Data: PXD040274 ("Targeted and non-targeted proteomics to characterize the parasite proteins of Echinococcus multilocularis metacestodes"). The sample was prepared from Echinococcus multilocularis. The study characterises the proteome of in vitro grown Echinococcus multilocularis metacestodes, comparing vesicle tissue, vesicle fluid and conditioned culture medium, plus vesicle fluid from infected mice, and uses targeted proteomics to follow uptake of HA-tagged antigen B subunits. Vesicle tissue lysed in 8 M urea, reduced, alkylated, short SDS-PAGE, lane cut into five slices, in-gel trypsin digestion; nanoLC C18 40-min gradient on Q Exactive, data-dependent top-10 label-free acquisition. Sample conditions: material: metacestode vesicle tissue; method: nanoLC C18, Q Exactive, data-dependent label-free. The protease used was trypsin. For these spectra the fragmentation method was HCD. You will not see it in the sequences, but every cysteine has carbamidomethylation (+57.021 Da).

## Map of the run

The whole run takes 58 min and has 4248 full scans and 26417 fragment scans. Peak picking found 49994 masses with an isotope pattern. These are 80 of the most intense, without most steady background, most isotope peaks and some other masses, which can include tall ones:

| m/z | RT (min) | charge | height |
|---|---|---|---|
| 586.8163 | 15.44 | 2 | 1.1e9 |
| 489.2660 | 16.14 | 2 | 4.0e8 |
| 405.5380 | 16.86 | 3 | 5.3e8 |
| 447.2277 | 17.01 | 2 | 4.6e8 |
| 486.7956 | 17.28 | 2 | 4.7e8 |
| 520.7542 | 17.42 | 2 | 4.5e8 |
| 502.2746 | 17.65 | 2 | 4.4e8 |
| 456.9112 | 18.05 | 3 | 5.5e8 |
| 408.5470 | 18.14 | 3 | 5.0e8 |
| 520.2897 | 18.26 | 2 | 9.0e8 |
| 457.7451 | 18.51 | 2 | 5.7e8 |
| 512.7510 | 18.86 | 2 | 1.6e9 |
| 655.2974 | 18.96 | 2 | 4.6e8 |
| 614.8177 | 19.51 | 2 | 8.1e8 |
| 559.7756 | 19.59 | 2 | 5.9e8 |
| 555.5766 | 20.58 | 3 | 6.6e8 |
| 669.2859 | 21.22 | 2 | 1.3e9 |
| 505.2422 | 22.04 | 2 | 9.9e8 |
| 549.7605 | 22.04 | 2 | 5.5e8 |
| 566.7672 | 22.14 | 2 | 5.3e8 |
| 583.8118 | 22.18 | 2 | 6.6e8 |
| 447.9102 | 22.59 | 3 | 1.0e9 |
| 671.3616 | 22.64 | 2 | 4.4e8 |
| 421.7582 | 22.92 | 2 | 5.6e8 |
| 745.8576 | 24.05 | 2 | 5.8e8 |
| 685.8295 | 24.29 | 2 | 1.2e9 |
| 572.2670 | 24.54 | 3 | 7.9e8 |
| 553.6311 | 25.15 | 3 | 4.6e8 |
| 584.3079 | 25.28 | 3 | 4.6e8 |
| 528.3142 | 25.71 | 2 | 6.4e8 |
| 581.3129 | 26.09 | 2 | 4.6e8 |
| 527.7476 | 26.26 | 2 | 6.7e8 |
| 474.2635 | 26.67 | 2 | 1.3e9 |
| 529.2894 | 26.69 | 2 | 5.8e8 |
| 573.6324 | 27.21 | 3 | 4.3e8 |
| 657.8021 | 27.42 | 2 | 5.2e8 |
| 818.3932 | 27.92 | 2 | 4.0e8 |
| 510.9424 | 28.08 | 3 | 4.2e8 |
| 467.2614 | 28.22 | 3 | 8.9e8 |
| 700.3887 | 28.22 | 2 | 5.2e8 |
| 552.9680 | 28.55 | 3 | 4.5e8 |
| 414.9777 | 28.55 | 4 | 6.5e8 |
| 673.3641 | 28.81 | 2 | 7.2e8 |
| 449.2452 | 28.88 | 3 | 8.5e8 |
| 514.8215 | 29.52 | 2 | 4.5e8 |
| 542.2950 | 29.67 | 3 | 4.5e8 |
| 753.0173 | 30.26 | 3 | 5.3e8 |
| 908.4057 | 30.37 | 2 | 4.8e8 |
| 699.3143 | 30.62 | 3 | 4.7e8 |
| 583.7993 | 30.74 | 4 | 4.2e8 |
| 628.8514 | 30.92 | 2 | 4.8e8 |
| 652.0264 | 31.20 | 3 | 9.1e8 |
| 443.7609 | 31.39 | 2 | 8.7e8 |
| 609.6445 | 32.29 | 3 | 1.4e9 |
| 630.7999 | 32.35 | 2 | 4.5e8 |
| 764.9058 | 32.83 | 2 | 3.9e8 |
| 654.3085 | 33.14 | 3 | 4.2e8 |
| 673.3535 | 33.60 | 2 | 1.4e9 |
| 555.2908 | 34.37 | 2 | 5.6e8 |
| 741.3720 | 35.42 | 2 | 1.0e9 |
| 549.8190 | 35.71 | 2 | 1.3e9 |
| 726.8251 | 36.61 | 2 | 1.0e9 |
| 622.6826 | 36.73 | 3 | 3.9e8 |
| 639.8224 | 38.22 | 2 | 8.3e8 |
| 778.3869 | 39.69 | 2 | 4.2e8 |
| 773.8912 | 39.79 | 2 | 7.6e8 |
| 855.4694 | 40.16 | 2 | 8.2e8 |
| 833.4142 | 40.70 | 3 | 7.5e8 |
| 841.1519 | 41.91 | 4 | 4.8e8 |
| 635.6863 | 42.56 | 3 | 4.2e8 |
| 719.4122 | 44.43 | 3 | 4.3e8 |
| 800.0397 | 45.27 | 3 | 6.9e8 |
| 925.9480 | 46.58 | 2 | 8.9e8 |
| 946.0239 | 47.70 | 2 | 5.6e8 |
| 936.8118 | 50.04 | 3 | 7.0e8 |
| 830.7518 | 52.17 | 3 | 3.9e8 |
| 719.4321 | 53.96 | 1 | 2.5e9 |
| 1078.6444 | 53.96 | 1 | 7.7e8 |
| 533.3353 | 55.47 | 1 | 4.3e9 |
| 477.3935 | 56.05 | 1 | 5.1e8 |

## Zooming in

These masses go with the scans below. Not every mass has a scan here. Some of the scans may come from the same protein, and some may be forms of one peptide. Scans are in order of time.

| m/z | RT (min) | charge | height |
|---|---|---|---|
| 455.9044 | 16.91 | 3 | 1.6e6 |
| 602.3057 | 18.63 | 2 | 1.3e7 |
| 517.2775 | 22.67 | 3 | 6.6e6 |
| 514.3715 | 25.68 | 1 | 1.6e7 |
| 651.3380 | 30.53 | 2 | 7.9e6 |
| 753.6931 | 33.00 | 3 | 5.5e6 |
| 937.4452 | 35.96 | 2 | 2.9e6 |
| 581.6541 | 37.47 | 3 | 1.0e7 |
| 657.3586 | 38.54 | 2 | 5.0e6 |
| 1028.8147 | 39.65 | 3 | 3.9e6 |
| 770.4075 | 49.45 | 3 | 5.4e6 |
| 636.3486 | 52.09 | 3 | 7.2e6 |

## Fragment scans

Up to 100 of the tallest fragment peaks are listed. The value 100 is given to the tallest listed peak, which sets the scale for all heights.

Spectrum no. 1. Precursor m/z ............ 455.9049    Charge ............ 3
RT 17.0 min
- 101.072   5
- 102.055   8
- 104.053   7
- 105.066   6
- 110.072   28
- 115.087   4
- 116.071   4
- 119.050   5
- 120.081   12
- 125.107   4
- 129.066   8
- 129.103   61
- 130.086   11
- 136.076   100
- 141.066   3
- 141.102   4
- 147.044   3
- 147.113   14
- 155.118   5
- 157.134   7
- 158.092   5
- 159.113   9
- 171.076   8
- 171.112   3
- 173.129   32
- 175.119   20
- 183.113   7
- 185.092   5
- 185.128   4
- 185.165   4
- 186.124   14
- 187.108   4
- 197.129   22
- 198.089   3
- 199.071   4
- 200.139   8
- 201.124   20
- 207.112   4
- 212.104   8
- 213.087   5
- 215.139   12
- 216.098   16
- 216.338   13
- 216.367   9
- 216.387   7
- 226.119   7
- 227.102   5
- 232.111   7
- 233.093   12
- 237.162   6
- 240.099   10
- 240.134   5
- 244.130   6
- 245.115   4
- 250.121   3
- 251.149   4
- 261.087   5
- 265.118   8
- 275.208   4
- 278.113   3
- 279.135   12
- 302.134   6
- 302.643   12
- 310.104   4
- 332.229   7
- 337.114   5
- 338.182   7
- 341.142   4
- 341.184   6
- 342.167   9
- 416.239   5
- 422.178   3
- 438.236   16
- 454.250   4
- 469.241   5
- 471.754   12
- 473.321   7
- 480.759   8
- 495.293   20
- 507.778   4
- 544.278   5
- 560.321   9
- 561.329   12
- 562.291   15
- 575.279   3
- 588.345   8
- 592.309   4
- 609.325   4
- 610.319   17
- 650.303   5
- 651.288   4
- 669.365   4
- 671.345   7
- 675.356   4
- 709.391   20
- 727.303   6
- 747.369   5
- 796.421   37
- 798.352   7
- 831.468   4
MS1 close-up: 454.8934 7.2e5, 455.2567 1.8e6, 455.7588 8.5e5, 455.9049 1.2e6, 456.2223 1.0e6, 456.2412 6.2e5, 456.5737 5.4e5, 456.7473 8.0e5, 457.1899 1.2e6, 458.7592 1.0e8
Assignment: ELYEDKDGLRK (prob. 99%)
From: Splicing factor 3a subunit 3 (EmuJ_000377800, A0A068Y3D8)
Peak assignments: 102.055 a1; 129.103 y1-H2O; 130.086 y1-NH3; 136.076 Y immonium; 147.113 y1; 200.139 y3-NH3²⁺; 215.139 a2; 237.162 y4²⁺; 416.239 y7²⁺; 471.754 y8-H2O²⁺; 473.321 y4; 480.759 y8²⁺; 562.291 y9²⁺; 588.345 y5; 610.319 y10-NH3²⁺; 831.468 y7
Probable second peptide in the scan: LSVDYGKK/2 at m/z 455.26, with 201.124 b2; 275.208 y2; 332.229 y3; 495.293 y4; 709.391 y6; 796.421 y7

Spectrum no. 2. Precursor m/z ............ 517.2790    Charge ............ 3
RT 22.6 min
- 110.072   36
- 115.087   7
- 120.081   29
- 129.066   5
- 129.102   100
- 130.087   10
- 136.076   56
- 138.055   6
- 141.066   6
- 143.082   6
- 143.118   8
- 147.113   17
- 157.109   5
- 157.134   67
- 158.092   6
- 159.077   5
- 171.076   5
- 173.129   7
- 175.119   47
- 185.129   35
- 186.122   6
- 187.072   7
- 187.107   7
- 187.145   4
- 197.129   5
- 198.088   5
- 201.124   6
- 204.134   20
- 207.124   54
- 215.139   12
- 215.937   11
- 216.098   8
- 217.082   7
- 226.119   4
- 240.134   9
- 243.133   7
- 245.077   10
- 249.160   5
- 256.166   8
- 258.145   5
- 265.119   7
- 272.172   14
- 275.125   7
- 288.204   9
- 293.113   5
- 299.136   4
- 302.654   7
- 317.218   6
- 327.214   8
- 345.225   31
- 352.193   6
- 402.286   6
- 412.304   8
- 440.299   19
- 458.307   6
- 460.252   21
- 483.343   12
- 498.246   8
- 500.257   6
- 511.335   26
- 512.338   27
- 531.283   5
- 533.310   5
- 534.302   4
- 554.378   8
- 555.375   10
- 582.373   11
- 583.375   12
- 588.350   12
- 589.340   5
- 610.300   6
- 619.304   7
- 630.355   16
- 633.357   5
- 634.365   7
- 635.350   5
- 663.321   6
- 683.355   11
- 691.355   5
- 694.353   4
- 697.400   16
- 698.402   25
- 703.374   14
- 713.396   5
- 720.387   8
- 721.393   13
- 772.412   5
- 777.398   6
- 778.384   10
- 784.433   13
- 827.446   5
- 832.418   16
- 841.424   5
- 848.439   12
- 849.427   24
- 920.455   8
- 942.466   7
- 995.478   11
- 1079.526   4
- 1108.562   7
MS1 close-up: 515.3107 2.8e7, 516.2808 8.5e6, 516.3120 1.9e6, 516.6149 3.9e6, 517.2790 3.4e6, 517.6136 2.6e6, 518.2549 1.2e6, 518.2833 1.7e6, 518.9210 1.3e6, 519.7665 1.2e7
Assignment: ALKELYEDKDGLR (prob. 99%)
From: Splicing factor 3a subunit 3 (EmuJ_000377800, A0A068Y3D8)
Peak assignments: 136.076 Y immonium; 157.109 y1-H2O; 157.134 a2; 158.092 y1-NH3; 175.119 y1; 185.129 b2; 288.204 y2; 327.214 y3-H2O; 345.225 y3; 352.193 y6²⁺; 460.252 y4; 498.246 y8²⁺; 588.350 y5; 610.300 y10-H2O²⁺; 619.304 y10²⁺; 683.355 y11²⁺; 703.374 y6; 832.418 y7; 995.478 y8; 1108.562 y9

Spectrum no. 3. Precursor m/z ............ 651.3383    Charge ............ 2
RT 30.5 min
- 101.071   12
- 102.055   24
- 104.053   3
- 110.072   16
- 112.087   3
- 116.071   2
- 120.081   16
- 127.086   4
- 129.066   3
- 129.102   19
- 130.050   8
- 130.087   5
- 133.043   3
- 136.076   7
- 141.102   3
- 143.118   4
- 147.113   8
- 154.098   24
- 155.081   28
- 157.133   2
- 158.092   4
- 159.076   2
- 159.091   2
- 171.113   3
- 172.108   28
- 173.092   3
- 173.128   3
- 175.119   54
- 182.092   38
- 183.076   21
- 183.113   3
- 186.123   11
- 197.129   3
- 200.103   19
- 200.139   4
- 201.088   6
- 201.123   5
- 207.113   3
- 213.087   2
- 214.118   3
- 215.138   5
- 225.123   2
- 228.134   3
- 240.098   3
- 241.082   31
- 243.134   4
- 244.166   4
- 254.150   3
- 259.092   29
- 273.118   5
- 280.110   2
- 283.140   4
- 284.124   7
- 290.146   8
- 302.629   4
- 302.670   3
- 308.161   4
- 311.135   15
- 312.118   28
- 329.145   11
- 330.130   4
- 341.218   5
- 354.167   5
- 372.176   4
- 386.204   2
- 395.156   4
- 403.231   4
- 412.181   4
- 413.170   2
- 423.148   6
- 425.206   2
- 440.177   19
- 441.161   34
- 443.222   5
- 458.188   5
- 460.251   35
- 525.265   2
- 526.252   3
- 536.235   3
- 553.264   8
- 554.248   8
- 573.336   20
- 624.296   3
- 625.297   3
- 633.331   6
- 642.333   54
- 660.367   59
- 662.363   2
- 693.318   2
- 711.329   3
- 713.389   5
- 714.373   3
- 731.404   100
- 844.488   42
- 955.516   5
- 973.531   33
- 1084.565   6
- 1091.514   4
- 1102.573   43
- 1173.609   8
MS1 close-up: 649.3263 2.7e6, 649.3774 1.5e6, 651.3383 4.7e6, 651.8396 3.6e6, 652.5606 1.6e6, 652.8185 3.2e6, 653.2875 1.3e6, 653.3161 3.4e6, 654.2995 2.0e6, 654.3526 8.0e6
Assignment: QAEELASLGLDR (prob. 99%)
From: Splicing factor 3a subunit 3 (EmuJ_000377800, A0A068Y3D8)
Peak assignments: 101.071 a1; 102.055 E immonium; 112.087 R-NH3 immonium; 143.118 internal-LG-CO; 158.092 y1-NH3; 159.076 internal-AS; 171.113 internal-LG; 172.108 a2; 173.092 internal-AE-CO; 173.128 internal-SL-CO; 175.119 y1; 182.092 b2-H2O; 183.076 b2-NH3; 183.113 internal-SL-H2O; 200.103 b2; 201.088 internal-AE; 201.123 internal-SL; 215.138 internal-EL-CO; 225.123 internal-EL-H2O; 241.082 internal-EE-H2O; 243.134 internal-EL; 259.092 internal-EE; 273.118 y2-NH3; 290.146 y2; 311.135 b3-H2O; 312.118 b3-NH3; 329.145 b3; 330.130 internal-AEE; 354.167 internal-EEL-H2O; 372.176 internal-EEL; 386.204 y3-NH3; 403.231 y3; 440.177 b4-H2O; 441.161 b4-NH3; 443.222 y4-NH3; 458.188 b4; 460.251 y4; 553.264 b5-H2O; 554.248 b5-NH3; 573.336 y5; 624.296 b6-H2O; 642.333 precursor-H2O²⁺; 660.367 y6; 711.329 b7-H2O; 713.389 y7-H2O; 714.373 y7-NH3; 731.404 y7; 844.488 y8; 955.516 y9-H2O; 973.531 y9; 1084.565 y10-H2O; 1102.573 y10; 1173.609 y11

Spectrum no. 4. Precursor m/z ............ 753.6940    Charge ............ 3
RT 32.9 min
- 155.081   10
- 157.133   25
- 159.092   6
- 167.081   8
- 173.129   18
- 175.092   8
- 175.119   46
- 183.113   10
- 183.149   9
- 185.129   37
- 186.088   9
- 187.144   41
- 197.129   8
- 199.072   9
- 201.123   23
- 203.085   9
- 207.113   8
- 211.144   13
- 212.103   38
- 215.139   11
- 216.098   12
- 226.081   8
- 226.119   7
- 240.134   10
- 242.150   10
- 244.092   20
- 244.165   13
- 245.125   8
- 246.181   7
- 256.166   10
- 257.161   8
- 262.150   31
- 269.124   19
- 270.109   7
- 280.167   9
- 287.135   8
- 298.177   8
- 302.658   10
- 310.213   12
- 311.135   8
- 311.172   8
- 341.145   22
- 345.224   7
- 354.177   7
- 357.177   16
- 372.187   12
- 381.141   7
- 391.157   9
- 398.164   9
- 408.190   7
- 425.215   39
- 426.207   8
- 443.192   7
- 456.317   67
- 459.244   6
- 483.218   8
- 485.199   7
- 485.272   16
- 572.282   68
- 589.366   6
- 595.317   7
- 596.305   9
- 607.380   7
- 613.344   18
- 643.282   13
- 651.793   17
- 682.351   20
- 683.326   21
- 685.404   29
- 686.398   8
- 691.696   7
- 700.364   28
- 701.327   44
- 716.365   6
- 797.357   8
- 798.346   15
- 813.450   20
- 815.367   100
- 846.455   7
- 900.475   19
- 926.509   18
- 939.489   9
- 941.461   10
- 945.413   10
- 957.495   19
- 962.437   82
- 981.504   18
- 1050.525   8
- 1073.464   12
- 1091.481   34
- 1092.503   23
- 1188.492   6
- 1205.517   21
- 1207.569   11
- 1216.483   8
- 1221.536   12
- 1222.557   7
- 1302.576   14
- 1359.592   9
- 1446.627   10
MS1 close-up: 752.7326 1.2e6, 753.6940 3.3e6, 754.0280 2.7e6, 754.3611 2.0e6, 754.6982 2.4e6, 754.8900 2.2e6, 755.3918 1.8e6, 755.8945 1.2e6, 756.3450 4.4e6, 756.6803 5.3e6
Assignment: KQDIQSLSGPNEFNEFYSR (prob. 99%)
From: Splicing factor 3a subunit 3 (EmuJ_000377800, A0A068Y3D8)
Peak assignments: 155.081 internal-GP; 173.129 internal-SL-CO; 175.119 y1; 183.113 internal-SL-H2O; 201.123 internal-SL; 212.103 internal-PN; 216.098 internal-QS; 240.134 b2-NH3; 242.150 internal-IQ; 244.092 internal-QD; 245.125 y2-NH3; 257.161 b2; 262.150 y2; 269.124 internal-GPN; 341.145 internal-PNE; 354.177 b3-H2O; 357.177 internal-QDI; 372.187 b3; 408.190 y6²⁺; 425.215 y3; 485.272 b4; 572.282 y4; 595.317 b5-H2O; 596.305 b5-NH3; 643.282 y10-NH3²⁺; 651.793 y10²⁺; 682.351 b6-H2O; 700.364 b6; 701.327 y5; 797.357 y6-H2O; 798.346 y6-NH3; 813.450 b7; 815.367 y6; 900.475 b8; 939.489 b9-H2O; 945.413 y7-NH3; 957.495 b9; 962.437 y7; 1073.464 y8-H2O; 1091.481 y8; 1188.492 y9-NH3; 1205.517 y9; 1302.576 y10; 1359.592 y11; 1446.627 y12

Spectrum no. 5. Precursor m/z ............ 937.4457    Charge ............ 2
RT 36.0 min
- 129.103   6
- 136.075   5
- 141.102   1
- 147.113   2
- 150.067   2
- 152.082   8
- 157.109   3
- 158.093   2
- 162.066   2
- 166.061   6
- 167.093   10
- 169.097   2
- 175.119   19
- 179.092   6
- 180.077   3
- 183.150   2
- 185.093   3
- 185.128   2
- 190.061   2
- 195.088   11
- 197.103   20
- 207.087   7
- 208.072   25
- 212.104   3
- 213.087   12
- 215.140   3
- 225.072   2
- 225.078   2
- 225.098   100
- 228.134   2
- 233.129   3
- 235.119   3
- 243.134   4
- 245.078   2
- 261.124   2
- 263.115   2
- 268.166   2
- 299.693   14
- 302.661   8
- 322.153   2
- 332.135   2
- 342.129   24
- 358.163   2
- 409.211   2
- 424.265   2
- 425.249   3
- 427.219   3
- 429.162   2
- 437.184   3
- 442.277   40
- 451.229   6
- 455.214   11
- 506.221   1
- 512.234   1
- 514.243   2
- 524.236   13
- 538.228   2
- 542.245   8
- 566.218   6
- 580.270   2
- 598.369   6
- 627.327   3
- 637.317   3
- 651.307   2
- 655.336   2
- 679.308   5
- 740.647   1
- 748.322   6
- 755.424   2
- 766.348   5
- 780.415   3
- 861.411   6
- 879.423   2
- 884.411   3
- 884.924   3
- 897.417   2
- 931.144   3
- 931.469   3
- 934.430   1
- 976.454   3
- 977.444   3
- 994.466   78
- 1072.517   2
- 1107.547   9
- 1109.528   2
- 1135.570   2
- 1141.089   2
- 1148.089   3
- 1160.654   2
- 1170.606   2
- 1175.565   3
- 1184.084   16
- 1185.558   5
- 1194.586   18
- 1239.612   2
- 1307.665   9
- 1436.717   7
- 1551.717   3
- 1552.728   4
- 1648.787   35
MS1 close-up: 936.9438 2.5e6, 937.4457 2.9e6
Assignment: SHPDELSIPMSVEFER at M+1 (prob. 99%)
From: Splicing factor 3a subunit 3 (EmuJ_000377800, A0A068Y3D8)
Peak assignments: 157.109 y1-H2O; 158.093 y1-NH3; 175.119 y1; 185.093 internal-PD-CO; 197.103 a2; 207.087 b2-H2O; 213.087 internal-PD; 215.140 internal-EL-CO; 225.098 b2; 235.119 internal-HP; 243.134 internal-EL; 245.078 internal-DE; 322.153 b3; 342.129 internal-PDE; 358.163 internal-DEL; 437.184 b4; 451.229 y3; 455.214 internal-PDEL; 538.228 a5; 542.245 internal-PDELS; 566.218 b5; 580.270 y4; 651.307 a6; 679.308 b6; 748.322 b7-H2O; 766.348 b7; 861.411 b8-H2O; 879.423 b8; 884.411 y15-H2O²⁺; 884.924 y15-NH3²⁺; 897.417 y7; 976.454 b9; 977.444 y8-NH3; 994.466 y8; 1107.547 y9; 1194.586 y10; 1307.665 y11; 1436.717 y12; 1551.717 y13; 1552.728 y13 isotope; 1648.787 y14

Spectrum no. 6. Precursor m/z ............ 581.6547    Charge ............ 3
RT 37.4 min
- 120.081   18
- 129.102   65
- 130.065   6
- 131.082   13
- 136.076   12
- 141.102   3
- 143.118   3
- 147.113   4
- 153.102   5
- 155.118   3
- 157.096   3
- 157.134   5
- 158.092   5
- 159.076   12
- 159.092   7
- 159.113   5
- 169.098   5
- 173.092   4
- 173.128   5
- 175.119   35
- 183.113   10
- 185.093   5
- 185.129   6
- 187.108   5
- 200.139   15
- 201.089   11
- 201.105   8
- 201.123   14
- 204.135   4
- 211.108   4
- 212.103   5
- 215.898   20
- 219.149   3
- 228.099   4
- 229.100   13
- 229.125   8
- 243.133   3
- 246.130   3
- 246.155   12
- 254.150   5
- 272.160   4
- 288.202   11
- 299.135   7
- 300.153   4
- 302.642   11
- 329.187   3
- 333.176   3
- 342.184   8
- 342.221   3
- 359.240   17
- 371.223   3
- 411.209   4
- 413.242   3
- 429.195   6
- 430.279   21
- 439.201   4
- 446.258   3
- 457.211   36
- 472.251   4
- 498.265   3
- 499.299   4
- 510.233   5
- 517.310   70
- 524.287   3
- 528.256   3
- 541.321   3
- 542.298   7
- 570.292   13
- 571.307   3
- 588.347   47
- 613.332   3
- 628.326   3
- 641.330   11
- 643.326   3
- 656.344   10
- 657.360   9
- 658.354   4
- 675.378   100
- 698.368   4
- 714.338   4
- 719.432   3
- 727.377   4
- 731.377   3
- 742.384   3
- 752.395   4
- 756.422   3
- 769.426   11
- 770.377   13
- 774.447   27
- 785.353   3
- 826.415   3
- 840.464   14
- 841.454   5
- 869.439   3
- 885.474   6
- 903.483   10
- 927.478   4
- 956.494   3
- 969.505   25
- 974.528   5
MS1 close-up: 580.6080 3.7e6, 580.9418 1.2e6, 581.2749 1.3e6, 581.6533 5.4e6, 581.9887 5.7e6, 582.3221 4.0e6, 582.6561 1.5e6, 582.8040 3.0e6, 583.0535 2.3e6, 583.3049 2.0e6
Assignment: AKPMLDLAEVSASALAR (prob. 98%)
From: Splicing factor 3a subunit 3 (EmuJ_000377800, A0A068Y3D8)
Peak assignments: 131.082 internal-SA-CO; 157.134 internal-LA-CO; 158.092 y1-NH3; 159.076 internal-SA; 159.113 internal-VS-CO; 169.098 internal-VS-H2O; 173.092 internal-AE-CO; 175.119 y1; 183.113 b2-NH3; 185.129 internal-LA; 187.108 internal-VS; 200.139 b2; 201.089 internal-AE; 201.105 internal-PM-CO; 229.100 internal-PM; 246.155 y2; 254.150 internal-SAL-H2O; 272.160 internal-SAL; 300.153 internal-DLA; 329.187 y7-H2O²⁺; 342.184 internal-PML; 359.240 y3; 411.209 b4-NH3; 413.242 internal-LDLA; 429.195 internal-DLAE; 430.279 y4; 457.211 internal-PMLD; 499.299 y5-H2O; 517.310 y5; 524.287 b5-NH3; 541.321 b5; 570.292 internal-PMLDL; 588.347 y6; 641.330 internal-PMLDLA; 656.344 b6; 675.378 y7; 752.395 b7-NH3; 769.426 b7; 774.447 y8; 840.464 b8; 885.474 y9-H2O; 903.483 y9; 969.505 b9; 974.528 y10

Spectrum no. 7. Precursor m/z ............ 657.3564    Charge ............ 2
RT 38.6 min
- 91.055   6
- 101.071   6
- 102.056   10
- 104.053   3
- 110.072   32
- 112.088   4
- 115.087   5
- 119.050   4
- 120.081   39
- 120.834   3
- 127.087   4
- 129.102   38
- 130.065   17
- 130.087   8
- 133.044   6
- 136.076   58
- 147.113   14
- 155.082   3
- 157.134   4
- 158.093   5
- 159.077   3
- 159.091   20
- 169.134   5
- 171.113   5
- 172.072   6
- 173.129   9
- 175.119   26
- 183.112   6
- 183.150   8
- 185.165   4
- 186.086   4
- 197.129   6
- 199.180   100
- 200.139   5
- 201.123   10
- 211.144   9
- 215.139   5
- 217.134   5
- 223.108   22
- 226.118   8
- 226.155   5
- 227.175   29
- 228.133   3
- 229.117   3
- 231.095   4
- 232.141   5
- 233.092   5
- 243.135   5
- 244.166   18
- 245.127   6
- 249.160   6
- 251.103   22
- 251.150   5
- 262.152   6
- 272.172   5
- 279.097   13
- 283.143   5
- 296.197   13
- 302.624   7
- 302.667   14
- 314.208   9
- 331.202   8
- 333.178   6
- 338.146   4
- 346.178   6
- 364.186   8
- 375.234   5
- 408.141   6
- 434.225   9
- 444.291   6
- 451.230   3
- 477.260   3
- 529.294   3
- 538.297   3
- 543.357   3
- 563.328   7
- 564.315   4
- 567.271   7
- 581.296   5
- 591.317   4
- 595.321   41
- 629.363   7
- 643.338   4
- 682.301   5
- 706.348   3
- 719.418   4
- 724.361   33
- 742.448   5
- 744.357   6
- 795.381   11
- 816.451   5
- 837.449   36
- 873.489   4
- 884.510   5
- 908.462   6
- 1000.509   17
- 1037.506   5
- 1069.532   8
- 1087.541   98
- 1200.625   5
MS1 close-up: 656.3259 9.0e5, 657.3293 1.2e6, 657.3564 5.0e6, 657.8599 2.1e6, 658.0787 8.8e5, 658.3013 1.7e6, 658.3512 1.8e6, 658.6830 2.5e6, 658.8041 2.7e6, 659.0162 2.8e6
Assignment: LISYLEGYLSR (prob. 99%)
From: Splicing factor 3a subunit 3 (EmuJ_000377800, A0A068Y3D8)
Peak assignments: 102.056 E immonium; 112.088 R-NH3 immonium; 136.076 Y immonium; 158.093 y1-NH3; 173.129 internal-IS-CO; 175.119 y1; 183.112 internal-IS-H2O; 199.180 a2; 201.123 internal-IS; 215.139 internal-LE-CO; 223.108 internal-SY-CO; 227.175 b2; 233.092 internal-SY-H2O; 243.135 internal-LE; 245.127 y2-NH3; 251.103 internal-SY; 262.152 y2; 296.197 b3-H2O; 314.208 b3; 346.178 internal-ISY-H2O; 364.186 internal-ISY; 375.234 y3; 538.297 y4; 595.321 y5; 706.348 y6-H2O; 724.361 y6; 837.449 y7; 1000.509 y8; 1069.532 y9-H2O; 1087.541 y9; 1200.625 y10
Probable second peptide in the scan: YDELLDNFMR/2 at m/z 658.30, with 279.097 b2; 408.141 b3; 567.271 y4; 682.301 y5; 795.381 y6; 908.462 y7; 1037.506 y8

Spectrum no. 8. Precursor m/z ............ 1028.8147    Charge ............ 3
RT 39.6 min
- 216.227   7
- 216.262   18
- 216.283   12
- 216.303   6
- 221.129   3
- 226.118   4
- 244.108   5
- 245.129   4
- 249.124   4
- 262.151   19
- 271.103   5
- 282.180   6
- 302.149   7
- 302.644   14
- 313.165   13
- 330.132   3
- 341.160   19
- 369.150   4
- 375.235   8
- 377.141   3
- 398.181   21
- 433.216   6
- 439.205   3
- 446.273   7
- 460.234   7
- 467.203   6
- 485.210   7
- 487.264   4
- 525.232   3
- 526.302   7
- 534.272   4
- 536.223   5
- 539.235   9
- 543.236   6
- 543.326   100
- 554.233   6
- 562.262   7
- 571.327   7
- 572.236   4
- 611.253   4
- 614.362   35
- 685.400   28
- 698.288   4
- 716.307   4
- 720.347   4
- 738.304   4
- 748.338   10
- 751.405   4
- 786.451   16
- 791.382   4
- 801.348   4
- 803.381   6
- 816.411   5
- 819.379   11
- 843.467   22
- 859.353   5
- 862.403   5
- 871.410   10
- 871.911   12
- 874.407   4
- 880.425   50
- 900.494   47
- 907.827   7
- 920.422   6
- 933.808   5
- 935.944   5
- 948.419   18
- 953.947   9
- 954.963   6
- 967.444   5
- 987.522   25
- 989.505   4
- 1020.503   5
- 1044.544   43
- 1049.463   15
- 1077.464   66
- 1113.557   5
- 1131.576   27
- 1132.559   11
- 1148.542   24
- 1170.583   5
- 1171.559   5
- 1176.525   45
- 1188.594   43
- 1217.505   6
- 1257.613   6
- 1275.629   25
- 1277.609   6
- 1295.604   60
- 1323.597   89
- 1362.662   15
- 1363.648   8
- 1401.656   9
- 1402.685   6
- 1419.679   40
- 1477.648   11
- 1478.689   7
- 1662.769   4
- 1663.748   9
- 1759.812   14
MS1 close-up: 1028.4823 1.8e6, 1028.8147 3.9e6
Assignment: FEREWAEEVFPGWGSSGSGSGGTAAPALSR at M+2 (prob. 99%)
From: Splicing factor 3a subunit 3 (EmuJ_000377800, A0A068Y3D8)
Peak assignments: 244.108 internal-GW; 245.129 internal-FP; 249.124 a2; 262.151 y2; 282.180 internal-PAL; 302.149 internal-FPG; 341.160 internal-PGW; 375.235 y3; 398.181 internal-PGWG; 433.216 b3; 446.273 y4; 485.210 internal-PGWGS; 526.302 y5-NH3; 539.235 b8²⁺; 543.326 y5; 562.262 b4; 614.362 y6; 685.400 y7; 720.347 a5; 748.338 b5; 786.451 y8; 791.382 a6; 803.381 y18²⁺; 819.379 b6; 843.467 y9; 871.410 y20-H2O²⁺; 871.911 y20-NH3²⁺; 880.425 y20²⁺; 900.494 y10; 920.422 a7; 948.419 b7; 953.947 y21²⁺; 987.522 y11; 1044.544 y12; 1049.463 a8; 1077.464 b8; 1113.557 y13-H2O; 1131.576 y13; 1148.542 a9; 1170.583 y14-H2O; 1171.559 y14-NH3; 1176.525 b9; 1188.594 y14; 1257.613 y15-H2O; 1275.629 y15; 1295.604 a10; 1323.597 b10; 1362.662 y16; 1401.656 y17-H2O; 1419.679 y17; 1662.769 y19; 1663.748 b13

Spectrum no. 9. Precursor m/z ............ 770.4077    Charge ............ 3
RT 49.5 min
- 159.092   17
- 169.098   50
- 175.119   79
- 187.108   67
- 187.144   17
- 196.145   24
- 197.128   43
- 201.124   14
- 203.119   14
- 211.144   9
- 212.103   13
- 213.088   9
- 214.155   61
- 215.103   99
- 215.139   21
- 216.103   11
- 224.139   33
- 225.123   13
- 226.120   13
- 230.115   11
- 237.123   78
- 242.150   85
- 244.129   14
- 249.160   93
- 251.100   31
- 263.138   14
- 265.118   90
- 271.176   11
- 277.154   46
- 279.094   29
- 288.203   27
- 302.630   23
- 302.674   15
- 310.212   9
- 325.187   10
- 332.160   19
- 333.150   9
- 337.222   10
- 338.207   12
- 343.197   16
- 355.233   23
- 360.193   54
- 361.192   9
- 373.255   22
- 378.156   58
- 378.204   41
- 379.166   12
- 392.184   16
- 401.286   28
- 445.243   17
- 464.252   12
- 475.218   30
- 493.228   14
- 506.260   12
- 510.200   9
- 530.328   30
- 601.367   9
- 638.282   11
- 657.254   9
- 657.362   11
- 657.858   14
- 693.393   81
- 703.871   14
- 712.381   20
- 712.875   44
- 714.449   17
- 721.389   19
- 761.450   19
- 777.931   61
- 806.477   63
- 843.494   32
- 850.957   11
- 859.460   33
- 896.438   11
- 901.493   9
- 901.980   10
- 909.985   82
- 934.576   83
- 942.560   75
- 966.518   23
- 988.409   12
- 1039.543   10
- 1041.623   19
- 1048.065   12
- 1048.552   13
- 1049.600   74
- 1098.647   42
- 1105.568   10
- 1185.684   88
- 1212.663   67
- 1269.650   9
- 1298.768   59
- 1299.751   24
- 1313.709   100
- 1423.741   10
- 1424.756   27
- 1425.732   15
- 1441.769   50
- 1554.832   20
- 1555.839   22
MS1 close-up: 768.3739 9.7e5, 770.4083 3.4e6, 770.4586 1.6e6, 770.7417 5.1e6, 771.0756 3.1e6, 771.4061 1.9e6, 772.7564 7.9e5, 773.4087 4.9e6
Assignment: VDYLTYLQTYDKLYEILR (prob. 99%)
From: Splicing factor 3a subunit 3 (EmuJ_000377800, A0A068Y3D8)
Peak assignments: 175.119 y1; 187.108 a2; 187.144 internal-LT-CO; 197.128 internal-LT-H2O; 212.103 internal-QT-H2O; 215.103 b2; 215.139 internal-LT; 230.115 internal-QT; 237.123 internal-TY-CO; 244.129 internal-DK; 249.160 internal-YL-CO; 265.118 internal-TY; 271.176 y2-NH3; 277.154 internal-YL; 288.203 y2; 325.187 internal-LQT-H2O; 343.197 internal-LQT; 360.193 internal-YLT-H2O; 378.204 internal-YLT; 392.184 internal-DYL; 401.286 y3; 493.228 internal-DYLT; 506.260 internal-TYLQ; 530.328 y4; 657.362 y10²⁺; 657.858 y10²⁺ isotope; 693.393 y5; 712.381 y11-H2O²⁺; 712.875 y11-NH3²⁺; 721.389 y11²⁺; 777.931 y12²⁺; 806.477 y6; 859.460 y13²⁺; 909.985 y14²⁺; 934.576 y7; 1039.543 y16-NH3²⁺; 1048.065 y16²⁺; 1049.600 y8; 1105.568 y17²⁺; 1212.663 y9; 1313.709 y10; 1424.756 y11-NH3; 1441.769 y11
Probable second peptide in the scan: QLISGVVELLDVVR/2 at m/z 770.46, with 242.150 b2; 355.233 b3; 373.255 y3; 601.367 y5; 714.449 y6; 843.494 y7; 942.560 y8; 1098.647 y10; 1185.684 y11; 1298.768 y12

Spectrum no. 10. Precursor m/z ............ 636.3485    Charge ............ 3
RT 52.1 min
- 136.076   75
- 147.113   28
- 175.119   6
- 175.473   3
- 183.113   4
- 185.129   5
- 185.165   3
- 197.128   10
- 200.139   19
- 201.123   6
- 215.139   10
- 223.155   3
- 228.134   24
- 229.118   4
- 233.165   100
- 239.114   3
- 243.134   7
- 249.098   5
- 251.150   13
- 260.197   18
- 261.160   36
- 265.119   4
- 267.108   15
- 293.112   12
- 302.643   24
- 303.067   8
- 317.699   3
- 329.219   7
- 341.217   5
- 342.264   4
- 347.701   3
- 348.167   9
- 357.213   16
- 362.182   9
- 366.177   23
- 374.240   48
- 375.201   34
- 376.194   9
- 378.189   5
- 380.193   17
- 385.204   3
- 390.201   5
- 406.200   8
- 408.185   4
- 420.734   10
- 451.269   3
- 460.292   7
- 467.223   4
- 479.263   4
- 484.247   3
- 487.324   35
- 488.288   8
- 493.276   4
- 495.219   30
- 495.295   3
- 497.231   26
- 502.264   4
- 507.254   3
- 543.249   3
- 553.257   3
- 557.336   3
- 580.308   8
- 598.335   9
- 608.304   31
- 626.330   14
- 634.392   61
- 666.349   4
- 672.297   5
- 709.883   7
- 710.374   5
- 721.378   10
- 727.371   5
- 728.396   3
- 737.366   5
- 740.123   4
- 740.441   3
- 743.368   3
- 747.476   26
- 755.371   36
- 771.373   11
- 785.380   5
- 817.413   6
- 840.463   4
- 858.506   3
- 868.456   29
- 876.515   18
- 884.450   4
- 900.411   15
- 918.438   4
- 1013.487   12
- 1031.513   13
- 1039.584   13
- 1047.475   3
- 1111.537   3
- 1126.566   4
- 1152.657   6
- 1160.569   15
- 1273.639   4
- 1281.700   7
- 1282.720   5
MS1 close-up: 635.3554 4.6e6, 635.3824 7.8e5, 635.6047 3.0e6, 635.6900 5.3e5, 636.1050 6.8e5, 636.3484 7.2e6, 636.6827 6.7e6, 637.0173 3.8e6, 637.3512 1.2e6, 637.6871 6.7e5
Assignment: FLDLHELYEIFINIK (prob. 99%)
From: Splicing factor 3a subunit 3 (EmuJ_000377800, A0A068Y3D8)
Peak assignments: 136.076 Y immonium; 147.113 y1; 200.139 internal-IN-CO; 201.123 internal-LD-CO; 215.139 internal-EL-CO; 223.155 internal-LH-CO; 228.134 internal-IN; 229.118 internal-LD; 233.165 a2; 239.114 internal-HE-CO; 243.134 internal-EL; 249.098 internal-HE-H2O; 251.150 internal-LH; 260.197 y2; 261.160 b2; 265.119 internal-YE-CO; 267.108 internal-HE; 293.112 internal-YE; 317.699 y5²⁺; 341.217 internal-INI; 357.213 y3-NH3; 362.182 internal-LHE-H2O; 366.177 internal-DLH; 374.240 y3; 375.201 internal-FIN; 378.189 b6²⁺; 380.193 internal-LHE; 390.201 internal-EIF; 406.200 internal-ELY; 479.263 internal-LDLH; 487.324 y4; 488.288 internal-IFIN; 493.276 internal-LHEL; 495.219 internal-DLHE; 507.254 b8-H2O²⁺; 598.335 a5; 626.330 b5; 634.392 y5; 709.883 y11²⁺; 737.366 b6-H2O; 747.476 y6; 755.371 b6; 840.463 a7; 858.506 y7-H2O; 868.456 b7; 876.515 y7; 1031.513 b8; 1039.584 y8; 1152.657 y9; 1160.569 b9; 1273.639 b10; 1281.700 y10

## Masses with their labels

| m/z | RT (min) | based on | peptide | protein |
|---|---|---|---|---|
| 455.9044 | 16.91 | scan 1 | ELYEDKDGLRK | Splicing factor 3a subunit 3 (A0A068Y3D8) |
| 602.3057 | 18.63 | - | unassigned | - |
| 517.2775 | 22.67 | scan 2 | ALKELYEDKDGLR | Splicing factor 3a subunit 3 (A0A068Y3D8) |
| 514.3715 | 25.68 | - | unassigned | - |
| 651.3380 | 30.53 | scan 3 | QAEELASLGLDR | Splicing factor 3a subunit 3 (A0A068Y3D8) |
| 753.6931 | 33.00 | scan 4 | KQDIQSLSGPNEFNEFYSR | Splicing factor 3a subunit 3 (A0A068Y3D8) |
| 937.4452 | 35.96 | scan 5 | SHPDELSIPMSVEFER at M+1 | Splicing factor 3a subunit 3 (A0A068Y3D8) |
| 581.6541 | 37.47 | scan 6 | AKPMLDLAEVSASALAR | Splicing factor 3a subunit 3 (A0A068Y3D8) |
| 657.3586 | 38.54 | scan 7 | LISYLEGYLSR | Splicing factor 3a subunit 3 (A0A068Y3D8) |
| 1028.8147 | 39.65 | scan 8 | FEREWAEEVFPGWGSSGSGSGGTAAPALSR at M+2 | Splicing factor 3a subunit 3 (A0A068Y3D8) |
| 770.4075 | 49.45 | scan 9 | VDYLTYLQTYDKLYEILR | Splicing factor 3a subunit 3 (A0A068Y3D8) |
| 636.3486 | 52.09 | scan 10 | FLDLHELYEIFINIK | Splicing factor 3a subunit 3 (A0A068Y3D8) |

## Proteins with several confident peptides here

- Scans 1, 2, 3, 4, 5, 6, 7, 8, 9 and 10: 10 peptides of Splicing factor 3a subunit 3 (EmuJ_000377800, A0A068Y3D8). These scans cover residues 56-87, 97-112, 139-153, 158-175, 191-248 and 260-271 of its 538 residues.